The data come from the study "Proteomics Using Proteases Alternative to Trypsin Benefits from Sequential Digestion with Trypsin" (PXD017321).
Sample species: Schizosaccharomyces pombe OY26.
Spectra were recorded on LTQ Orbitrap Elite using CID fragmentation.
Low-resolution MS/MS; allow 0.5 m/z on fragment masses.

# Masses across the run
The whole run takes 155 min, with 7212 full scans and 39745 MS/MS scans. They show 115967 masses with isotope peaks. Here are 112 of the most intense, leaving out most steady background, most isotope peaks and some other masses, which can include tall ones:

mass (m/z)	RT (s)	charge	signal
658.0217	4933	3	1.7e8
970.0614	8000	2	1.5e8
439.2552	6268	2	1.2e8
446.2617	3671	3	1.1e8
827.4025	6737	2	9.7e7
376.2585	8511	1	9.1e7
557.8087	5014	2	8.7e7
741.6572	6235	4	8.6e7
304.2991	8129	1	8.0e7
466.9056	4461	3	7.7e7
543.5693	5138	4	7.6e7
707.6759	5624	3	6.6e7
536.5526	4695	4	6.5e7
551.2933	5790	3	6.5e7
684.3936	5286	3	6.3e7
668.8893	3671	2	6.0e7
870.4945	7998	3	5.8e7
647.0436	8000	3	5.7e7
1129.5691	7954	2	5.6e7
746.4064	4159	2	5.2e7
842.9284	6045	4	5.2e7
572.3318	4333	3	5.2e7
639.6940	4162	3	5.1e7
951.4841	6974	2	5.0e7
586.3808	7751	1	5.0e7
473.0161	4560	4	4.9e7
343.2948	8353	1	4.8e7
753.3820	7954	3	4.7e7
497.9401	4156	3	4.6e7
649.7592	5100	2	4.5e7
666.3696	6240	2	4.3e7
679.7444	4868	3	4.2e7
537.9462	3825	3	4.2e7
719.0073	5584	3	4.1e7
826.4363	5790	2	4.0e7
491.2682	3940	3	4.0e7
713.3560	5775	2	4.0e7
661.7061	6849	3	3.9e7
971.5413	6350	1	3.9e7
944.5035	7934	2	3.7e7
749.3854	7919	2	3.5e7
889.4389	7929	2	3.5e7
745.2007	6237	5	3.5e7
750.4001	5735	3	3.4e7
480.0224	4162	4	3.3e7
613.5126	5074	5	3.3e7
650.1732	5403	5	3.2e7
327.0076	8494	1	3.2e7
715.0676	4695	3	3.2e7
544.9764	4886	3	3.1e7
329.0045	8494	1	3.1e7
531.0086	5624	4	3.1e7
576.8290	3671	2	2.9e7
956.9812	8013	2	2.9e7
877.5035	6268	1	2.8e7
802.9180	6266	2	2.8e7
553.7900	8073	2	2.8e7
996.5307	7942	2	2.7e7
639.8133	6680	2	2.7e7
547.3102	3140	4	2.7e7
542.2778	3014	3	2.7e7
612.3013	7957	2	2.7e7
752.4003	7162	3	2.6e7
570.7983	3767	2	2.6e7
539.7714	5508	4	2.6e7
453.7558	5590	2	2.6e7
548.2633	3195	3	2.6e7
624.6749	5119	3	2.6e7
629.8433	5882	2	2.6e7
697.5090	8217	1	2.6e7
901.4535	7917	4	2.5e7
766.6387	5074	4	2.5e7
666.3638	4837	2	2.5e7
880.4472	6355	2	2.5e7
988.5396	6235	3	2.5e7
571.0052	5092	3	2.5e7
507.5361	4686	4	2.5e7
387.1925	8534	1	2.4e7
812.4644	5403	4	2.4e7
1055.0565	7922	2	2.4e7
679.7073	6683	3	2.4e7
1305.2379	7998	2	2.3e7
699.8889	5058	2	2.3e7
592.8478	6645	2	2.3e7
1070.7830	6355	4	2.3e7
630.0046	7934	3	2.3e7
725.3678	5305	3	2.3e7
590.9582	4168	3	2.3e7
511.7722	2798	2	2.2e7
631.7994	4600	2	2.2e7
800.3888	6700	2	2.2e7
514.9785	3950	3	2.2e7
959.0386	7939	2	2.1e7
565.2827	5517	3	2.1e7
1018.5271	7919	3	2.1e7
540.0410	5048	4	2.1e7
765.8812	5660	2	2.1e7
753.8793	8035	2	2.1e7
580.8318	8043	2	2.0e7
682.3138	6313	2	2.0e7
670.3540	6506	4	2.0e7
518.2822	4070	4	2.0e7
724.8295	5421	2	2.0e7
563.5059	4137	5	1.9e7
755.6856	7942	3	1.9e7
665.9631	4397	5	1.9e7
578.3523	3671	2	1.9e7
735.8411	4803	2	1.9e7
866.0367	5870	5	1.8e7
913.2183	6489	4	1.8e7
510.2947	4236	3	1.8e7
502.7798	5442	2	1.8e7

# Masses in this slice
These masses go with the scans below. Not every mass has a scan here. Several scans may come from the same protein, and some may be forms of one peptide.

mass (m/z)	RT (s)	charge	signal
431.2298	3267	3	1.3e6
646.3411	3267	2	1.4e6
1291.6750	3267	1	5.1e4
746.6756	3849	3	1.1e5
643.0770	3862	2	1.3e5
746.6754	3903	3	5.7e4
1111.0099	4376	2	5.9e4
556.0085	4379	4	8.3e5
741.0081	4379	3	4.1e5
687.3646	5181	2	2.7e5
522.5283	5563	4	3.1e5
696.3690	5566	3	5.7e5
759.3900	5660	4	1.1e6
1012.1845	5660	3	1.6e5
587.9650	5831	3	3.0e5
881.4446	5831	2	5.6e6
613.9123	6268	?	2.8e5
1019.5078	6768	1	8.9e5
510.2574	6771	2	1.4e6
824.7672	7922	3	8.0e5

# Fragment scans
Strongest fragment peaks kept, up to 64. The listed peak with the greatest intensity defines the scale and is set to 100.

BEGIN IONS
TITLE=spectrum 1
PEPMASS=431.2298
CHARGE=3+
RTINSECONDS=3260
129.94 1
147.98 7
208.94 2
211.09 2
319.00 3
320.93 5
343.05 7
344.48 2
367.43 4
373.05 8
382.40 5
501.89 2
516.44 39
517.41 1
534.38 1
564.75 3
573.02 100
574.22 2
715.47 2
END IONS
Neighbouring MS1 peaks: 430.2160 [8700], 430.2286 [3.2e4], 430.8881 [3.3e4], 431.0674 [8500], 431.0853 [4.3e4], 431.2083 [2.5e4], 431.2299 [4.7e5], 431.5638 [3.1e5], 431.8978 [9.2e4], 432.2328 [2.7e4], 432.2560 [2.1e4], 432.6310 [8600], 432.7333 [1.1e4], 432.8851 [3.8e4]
Peaks accounted for:
mz,ion
147.98,y1
320.93,b5^2
516.44,b8^2
573.02,b9^2
382.40,b9^3
501.89,y8-H2O^2
Best match: DRVLRYNNIE, probability 90%

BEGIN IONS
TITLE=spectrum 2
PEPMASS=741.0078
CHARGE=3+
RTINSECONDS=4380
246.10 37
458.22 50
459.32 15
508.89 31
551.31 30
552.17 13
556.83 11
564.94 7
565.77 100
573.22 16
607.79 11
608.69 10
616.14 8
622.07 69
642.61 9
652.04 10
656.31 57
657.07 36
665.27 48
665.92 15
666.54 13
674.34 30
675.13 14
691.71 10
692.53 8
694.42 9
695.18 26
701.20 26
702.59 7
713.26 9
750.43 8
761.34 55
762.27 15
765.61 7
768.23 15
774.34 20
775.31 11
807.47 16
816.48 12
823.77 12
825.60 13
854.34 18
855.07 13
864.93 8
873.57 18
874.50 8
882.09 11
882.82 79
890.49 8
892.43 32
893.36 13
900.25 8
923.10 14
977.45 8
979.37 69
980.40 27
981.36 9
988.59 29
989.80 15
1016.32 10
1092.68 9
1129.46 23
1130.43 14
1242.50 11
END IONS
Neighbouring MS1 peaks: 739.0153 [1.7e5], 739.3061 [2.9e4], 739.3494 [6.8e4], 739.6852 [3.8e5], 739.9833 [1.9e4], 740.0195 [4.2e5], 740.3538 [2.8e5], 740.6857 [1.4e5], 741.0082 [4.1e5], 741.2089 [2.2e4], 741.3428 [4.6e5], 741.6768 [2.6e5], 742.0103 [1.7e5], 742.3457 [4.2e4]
Peaks accounted for:
mz,ion
246.10,y2
458.22,y4
573.22,y5
674.34,y6
761.34,y7
892.43,y8
979.37,y9
551.31,y15^3
854.34,y16^2
923.10,y17^2
702.59,y19^3
1016.32,b9
508.89,b9^2
1129.46,b10
1242.50,b11
622.07,b11^2
665.27,b12^2
774.34,b14^2
882.82,b16^2
988.59,b18^2
765.61,b14-H2O^2
873.57,b16-H2O^2
656.31,b12-H2O^2 or y6-H2O
459.32,y4+i
762.27,y7+i
893.36,y8+i
980.40,y9+i
1130.43,b10+i
Best match: DNFHGRTMGIISMSTDPDAR, probability 99%

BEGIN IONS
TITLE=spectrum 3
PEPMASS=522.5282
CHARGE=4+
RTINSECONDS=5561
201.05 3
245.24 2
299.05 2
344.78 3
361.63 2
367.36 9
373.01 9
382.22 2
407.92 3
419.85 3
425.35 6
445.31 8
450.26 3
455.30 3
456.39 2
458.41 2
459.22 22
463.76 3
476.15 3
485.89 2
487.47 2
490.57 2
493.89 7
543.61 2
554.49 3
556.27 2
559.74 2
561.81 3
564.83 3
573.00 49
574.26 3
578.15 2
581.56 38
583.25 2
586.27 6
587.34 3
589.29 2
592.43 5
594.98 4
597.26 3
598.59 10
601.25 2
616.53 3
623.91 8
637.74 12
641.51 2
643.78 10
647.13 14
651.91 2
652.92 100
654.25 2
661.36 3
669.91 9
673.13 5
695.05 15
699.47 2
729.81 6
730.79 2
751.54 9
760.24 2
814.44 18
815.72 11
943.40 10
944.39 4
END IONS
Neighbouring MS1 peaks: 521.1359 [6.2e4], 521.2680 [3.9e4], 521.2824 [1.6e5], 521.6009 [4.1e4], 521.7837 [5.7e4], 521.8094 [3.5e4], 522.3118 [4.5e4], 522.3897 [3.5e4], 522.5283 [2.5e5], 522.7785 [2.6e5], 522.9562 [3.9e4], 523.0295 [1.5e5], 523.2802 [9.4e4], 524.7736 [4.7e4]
Peaks accounted for:
mz,ion
586.27,y4
699.47,y5
814.44,y6
943.40,y7
459.22,b7^2
573.00,b9^2
637.74,b10^2
695.05,b11^2
751.54,b12^2
815.72,b13^2
598.59,b14^3
652.92,b15^3
944.39,y7+i
Best match: DRVLRYNNIEDLKYYL, probability 99%

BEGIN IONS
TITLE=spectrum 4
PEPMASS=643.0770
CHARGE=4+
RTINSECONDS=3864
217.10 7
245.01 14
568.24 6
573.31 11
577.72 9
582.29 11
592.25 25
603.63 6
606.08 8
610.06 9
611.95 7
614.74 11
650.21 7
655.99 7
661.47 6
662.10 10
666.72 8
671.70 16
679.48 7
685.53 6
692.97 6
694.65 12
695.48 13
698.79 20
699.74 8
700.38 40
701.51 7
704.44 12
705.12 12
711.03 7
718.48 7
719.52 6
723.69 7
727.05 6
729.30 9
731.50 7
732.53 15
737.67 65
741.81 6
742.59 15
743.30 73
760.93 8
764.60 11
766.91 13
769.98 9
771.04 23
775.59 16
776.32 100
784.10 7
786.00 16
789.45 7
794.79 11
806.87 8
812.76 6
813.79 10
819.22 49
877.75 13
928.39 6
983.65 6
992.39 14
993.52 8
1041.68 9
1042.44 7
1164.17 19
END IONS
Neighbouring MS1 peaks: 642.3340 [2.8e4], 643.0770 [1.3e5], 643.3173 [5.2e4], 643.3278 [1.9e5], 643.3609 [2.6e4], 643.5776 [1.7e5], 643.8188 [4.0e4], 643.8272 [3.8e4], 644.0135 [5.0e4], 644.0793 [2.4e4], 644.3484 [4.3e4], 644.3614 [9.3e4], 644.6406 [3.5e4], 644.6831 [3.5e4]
Peaks accounted for:
mz,ion
666.72,y18^3
700.38,y19^3
245.01,b2
573.31,b5
729.30,b7
705.12,b19^3
776.32,b21^3
217.10,a2
819.22,y22^3 or b22^3
Best match: DEVQTGVARTGKMLC[+57.0215]IEHSNVKP, probability 80%

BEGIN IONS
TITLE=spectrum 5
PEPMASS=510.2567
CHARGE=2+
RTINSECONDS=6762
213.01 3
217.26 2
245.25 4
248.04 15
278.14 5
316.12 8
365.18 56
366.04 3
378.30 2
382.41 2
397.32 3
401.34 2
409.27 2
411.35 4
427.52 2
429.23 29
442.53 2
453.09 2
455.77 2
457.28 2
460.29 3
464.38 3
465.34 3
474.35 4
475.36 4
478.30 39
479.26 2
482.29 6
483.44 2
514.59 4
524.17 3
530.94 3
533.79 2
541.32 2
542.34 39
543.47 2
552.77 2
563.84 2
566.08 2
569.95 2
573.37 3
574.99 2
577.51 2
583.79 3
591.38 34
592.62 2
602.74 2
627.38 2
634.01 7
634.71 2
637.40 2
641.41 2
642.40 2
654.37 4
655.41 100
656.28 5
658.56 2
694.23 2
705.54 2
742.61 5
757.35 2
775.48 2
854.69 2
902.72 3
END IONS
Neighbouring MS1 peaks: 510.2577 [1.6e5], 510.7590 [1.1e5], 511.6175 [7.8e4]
Peaks accounted for:
mz,ion
278.14,y2
365.18,y3
478.30,y4
591.38,y5
775.48,y7
245.25,b2
316.12,b3
429.23,b4
542.34,b5
655.41,b6
460.29,y4-H2O
573.37,y5-H2O
627.38,a6
366.04,y3+i
479.26,y4+i
543.47,b5+i
656.28,b6+i
Best match: DEAIILSC[+57.0215]V, probability 99%

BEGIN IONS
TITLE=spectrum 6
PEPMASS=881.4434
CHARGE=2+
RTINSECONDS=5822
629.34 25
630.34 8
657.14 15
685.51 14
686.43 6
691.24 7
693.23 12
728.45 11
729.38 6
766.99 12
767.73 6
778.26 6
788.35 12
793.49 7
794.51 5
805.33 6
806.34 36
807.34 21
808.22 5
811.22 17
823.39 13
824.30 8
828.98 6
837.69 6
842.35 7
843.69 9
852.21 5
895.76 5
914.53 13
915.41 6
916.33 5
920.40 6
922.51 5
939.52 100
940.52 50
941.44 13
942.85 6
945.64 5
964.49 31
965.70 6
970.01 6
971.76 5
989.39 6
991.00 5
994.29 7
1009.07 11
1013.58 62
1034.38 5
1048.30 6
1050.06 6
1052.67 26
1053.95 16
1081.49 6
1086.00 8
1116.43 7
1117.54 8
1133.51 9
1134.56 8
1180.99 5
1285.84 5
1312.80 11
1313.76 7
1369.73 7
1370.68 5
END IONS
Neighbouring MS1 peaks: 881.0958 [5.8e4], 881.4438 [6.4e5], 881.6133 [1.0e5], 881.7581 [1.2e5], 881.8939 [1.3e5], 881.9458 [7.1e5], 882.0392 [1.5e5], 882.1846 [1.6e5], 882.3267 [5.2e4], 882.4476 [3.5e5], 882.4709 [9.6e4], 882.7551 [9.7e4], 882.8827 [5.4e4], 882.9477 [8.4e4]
Peaks accounted for:
mz,ion
629.34,y7
728.45,y8
939.52,y10
1052.67,y11
1312.80,y13
657.14,y13^2
1369.73,y14
685.51,y14^2
766.99,y15^2
823.39,b7
920.40,b8
1034.38,b9
1133.51,b10
922.51,y10-NH3
693.23,b6-NH3
805.33,b7-H2O
806.34,b7-NH3
1116.43,b10-NH3
630.34,y7+i
729.38,y8+i
807.34,b7-NH3+i
824.30,b7+i
940.52,y10+i
1134.56,b10+i
1313.76,y13+i
1370.68,y14+i
Best match: DNYGPYLPNVGPKISGA, probability 99%

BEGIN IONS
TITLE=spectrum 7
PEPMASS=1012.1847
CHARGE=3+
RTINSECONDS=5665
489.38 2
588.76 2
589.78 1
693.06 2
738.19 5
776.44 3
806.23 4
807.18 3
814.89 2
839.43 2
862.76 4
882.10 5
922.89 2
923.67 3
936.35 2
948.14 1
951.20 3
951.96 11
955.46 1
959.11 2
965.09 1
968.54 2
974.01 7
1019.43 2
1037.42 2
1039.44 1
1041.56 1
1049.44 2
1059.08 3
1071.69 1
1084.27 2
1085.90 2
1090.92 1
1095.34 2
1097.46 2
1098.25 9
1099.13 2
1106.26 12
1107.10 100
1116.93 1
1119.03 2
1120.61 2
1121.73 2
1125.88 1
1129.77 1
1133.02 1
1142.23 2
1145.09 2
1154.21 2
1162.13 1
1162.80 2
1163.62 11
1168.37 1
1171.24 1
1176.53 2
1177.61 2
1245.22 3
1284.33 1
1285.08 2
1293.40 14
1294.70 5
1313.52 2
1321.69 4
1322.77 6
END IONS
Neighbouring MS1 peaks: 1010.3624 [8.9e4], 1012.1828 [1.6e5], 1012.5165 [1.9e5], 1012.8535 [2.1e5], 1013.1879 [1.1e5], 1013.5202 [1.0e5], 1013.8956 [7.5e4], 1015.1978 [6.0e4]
Peaks accounted for:
mz,ion
1176.53,y9
922.89,y16^2
951.96,y17^2
738.19,y20^3
1163.62,y21^2
1293.40,y23^2
974.01,y26^3
1177.61,y9+i
Best match: DNYGPYLPNVGPKISGADRVLRYNNIE, probability 90%

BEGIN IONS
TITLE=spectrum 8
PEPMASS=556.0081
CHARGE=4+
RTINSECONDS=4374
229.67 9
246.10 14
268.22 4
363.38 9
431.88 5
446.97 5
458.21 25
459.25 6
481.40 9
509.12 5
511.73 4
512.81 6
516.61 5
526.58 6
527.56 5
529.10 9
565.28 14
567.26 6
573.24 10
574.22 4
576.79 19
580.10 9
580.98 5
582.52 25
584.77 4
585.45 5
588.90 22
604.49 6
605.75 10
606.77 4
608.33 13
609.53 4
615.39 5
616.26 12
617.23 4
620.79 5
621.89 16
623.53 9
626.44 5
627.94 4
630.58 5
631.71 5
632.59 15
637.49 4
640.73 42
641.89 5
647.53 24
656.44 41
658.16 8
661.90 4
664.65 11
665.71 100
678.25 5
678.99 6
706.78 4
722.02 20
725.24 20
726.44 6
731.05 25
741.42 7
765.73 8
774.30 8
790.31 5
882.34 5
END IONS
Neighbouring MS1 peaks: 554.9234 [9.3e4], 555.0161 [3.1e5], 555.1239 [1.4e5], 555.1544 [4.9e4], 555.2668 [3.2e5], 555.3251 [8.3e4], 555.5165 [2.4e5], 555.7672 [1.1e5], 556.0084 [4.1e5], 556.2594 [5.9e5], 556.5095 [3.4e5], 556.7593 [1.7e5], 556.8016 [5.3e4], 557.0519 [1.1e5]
Same neutral mass as scan 2, in a different charge state and at about the same time. The peaks in common include that scan's b11^2, b12^2, b14^2, b16^2, y2, y4 and y5.
Peaks accounted for:
mz,ion
246.10,y2
458.21,y4
229.67,y4^2
573.24,y5
565.28,b10^2
621.89,b11^2
665.71,b12^2
731.05,b13^2
774.30,b14^2
882.34,b16^2
588.90,b16^3
656.44,b12-H2O^2
722.02,b13-H2O^2
459.25,y4+i
574.22,y5+i
Best match: DNFHGRTMGIISMSTDPDAR, probability 99%

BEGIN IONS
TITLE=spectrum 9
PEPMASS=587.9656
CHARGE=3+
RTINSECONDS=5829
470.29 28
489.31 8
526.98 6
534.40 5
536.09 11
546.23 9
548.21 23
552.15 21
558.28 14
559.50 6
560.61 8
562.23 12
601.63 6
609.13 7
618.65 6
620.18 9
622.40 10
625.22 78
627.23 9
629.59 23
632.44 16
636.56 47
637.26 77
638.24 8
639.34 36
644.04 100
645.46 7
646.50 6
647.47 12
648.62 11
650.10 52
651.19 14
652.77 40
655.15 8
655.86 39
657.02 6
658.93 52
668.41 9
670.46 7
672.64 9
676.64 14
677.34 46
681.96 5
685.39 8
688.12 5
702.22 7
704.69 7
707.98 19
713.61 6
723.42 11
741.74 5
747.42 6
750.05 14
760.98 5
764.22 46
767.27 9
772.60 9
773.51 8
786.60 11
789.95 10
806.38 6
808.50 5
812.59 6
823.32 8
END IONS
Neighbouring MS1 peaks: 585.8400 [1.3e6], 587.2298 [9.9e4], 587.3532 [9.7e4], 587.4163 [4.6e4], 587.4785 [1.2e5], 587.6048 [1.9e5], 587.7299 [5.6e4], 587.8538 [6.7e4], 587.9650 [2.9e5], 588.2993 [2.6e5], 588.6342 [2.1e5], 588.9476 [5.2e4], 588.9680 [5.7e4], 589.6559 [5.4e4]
Peaks accounted for:
mz,ion
470.29,y10^2
526.98,y11^2
685.39,y14^2
823.32,b7
Best match: DNYGPYLPNVGPKISGA, probability 90%

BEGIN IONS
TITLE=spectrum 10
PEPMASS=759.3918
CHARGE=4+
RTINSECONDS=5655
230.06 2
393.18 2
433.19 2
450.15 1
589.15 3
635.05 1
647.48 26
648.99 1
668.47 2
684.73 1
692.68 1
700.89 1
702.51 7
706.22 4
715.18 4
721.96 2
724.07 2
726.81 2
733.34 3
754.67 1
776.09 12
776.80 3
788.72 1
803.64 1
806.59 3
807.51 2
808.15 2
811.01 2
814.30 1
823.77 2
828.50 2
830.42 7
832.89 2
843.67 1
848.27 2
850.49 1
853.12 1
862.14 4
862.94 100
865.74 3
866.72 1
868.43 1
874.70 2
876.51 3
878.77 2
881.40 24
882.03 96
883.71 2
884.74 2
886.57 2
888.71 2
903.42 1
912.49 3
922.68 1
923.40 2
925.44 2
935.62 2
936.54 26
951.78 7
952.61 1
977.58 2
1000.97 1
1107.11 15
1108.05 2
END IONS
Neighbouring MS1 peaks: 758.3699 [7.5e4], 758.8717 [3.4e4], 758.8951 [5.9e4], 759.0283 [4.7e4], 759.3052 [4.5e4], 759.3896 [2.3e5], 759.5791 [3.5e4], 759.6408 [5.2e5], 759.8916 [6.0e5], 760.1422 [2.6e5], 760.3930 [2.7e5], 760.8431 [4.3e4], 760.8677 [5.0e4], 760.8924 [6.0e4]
Peaks accounted for:
mz,ion
589.15,y9^2
951.78,y17^2
776.09,y21^3
830.42,y22^3
862.94,y23^3
881.40,y24^3 or b24-H2O^3
Best match: DNYGPYLPNVGPKISGADRVLRYNNIE, probability 99%

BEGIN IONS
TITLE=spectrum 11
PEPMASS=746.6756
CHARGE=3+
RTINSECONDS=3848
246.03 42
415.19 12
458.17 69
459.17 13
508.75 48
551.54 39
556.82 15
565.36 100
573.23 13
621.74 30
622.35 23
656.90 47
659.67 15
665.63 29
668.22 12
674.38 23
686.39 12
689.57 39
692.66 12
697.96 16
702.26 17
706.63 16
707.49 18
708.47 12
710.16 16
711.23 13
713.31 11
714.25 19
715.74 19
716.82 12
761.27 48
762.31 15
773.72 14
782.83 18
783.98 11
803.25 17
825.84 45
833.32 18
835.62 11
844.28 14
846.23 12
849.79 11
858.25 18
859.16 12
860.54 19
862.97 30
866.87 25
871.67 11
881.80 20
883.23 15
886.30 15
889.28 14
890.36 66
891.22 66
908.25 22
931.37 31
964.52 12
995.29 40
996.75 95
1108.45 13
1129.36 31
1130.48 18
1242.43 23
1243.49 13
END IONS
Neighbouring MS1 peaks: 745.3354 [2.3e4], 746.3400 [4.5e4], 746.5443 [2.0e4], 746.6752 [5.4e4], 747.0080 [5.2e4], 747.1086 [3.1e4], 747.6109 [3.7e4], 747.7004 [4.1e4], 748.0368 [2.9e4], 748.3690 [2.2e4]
Peaks accounted for:
mz,ion
246.03,y2
458.17,y4
573.23,y5
761.27,y7
908.25,y8
995.29,y9
1108.45,y10
931.37,y17^2
508.75,b9^2
1129.36,b10
565.36,b10^2
1242.43,b11
621.74,b11^2
890.36,b16^2
996.75,b18^2
710.16,b6-NH3
459.17,y4+i
762.31,y7+i
1130.48,b10+i
1243.49,b11+i
Best match: DNFHGRTMGIISM[+15.9949]STDPDAR isolated at M+1, probability 98%

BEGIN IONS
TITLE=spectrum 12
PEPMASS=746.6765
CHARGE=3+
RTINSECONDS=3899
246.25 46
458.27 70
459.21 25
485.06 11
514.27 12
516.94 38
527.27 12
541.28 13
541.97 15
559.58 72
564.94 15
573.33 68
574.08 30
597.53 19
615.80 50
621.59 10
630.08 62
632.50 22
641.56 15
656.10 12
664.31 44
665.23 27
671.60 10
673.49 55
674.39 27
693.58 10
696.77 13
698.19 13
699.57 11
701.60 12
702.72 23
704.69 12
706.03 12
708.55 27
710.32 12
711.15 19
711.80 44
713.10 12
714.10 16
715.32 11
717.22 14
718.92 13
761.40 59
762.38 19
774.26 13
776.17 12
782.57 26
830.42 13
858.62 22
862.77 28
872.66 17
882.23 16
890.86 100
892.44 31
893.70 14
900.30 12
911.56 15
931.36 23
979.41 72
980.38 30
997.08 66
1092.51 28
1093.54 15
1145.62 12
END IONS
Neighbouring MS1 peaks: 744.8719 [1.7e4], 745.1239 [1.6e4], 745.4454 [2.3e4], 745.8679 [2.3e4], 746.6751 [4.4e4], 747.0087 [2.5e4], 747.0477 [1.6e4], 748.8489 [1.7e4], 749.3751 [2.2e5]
Peaks accounted for:
mz,ion
246.25,y2
458.27,y4
573.33,y5
674.39,y6
761.40,y7
892.44,y8
979.41,y9
1092.51,y10
862.77,y16^2
514.27,b4
516.94,b9^2
1145.62,b10
630.08,b11^2
673.49,b12^2
782.57,b14^2
890.86,b16^2
710.32,b6-NH3
459.21,y4+i
762.38,y7+i
980.38,y9+i
1093.54,y10+i
Best match: DNFHGRTM[+15.9949]GIISMSTDPDAR isolated at M+1, probability 98%

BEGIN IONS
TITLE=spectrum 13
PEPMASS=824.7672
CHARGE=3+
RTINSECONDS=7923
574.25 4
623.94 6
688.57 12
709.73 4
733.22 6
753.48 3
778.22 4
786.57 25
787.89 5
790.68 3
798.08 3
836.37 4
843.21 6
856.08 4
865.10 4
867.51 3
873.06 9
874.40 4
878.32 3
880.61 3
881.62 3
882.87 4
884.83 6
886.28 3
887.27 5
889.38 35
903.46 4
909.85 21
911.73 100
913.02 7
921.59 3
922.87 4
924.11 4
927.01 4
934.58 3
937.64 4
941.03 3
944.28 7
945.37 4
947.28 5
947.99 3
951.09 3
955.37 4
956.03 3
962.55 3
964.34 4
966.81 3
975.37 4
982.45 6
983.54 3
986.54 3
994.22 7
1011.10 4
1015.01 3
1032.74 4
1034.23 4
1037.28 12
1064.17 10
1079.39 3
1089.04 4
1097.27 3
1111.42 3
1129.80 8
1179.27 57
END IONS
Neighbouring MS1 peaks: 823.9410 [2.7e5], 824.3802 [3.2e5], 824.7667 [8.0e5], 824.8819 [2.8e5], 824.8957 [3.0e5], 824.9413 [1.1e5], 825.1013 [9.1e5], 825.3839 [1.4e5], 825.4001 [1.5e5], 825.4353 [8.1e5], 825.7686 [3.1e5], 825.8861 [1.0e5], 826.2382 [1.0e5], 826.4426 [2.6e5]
Peaks accounted for:
mz,ion
688.57,b13^2
1064.17,b21^2
1179.27,y23^2 or b23^2
Best match: DTFGPKVAAFLVEPIQGEAGVMVP, probability 90%

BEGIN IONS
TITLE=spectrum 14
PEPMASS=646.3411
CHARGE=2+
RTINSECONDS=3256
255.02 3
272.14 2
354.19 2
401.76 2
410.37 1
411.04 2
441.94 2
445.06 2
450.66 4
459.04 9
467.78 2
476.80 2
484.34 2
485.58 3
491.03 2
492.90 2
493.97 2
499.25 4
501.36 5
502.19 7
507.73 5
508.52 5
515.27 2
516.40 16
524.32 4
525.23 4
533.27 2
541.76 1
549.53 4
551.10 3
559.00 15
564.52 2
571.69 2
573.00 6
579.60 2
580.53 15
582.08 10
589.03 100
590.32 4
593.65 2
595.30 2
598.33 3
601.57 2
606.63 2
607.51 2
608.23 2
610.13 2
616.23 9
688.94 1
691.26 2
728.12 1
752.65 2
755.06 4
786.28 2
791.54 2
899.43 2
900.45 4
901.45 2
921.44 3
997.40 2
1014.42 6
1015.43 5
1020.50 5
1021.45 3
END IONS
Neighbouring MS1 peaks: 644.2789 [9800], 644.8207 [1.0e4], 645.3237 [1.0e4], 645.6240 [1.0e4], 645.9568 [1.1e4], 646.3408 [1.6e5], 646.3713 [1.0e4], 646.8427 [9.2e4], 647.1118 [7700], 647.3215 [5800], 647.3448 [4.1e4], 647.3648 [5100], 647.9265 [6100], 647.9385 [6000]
Peaks accounted for:
mz,ion
921.44,y7
1020.50,y8
589.03,y9^2
484.34,b4
516.40,b8^2
255.02,b2-NH3
786.28,b6-NH3
899.43,b7-H2O
900.45,b7-NH3
1014.42,b8-NH3
901.45,b7-NH3+i
1021.45,y8+i
Best match: DRVLRYNNIE, probability 99%

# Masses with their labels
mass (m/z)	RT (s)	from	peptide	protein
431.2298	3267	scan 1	DRVLRYNNIE	car2
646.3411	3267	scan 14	DRVLRYNNIE	car2
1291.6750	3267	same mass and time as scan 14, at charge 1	DRVLRYNNIE	car2
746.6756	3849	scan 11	DNFHGRTMGIISM[+15.9949]STDPDAR isolated at M+1	car2
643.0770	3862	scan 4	DEVQTGVARTGKMLC[+57.0215]IEHSNVKP (uncertain)	car2, if the peptide is right
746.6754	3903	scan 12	DNFHGRTM[+15.9949]GIISMSTDPDAR isolated at M+1	car2
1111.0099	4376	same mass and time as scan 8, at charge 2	DNFHGRTMGIISMSTDPDAR	car2
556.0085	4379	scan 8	DNFHGRTMGIISMSTDPDAR	car2
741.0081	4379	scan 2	DNFHGRTMGIISMSTDPDAR	car2
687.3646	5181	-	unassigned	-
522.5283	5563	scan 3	DRVLRYNNIEDLKYYL	car2
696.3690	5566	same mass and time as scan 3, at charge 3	DRVLRYNNIEDLKYYL	car2
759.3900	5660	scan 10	DNYGPYLPNVGPKISGADRVLRYNNIE	car2
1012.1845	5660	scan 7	DNYGPYLPNVGPKISGADRVLRYNNIE	car2
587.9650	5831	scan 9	DNYGPYLPNVGPKISGA	car2
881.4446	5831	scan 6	DNYGPYLPNVGPKISGA	car2
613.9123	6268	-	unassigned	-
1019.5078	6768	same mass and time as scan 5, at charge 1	DEAIILSC[+57.0215]V	car2
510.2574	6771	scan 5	DEAIILSC[+57.0215]V	car2
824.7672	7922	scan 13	DTFGPKVAAFLVEPIQGEAGVMVP	car2

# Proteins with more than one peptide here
- Scans 1, 2, 3, 5, 6, 7, 8, 9, 10, 11, 12, 13 and 14: 7 peptides of Ornithine aminotransferase car2 (car2, Q9P7L5). These scans cover residues 139-224 of its 438 residues. Scan 4 may belong here too.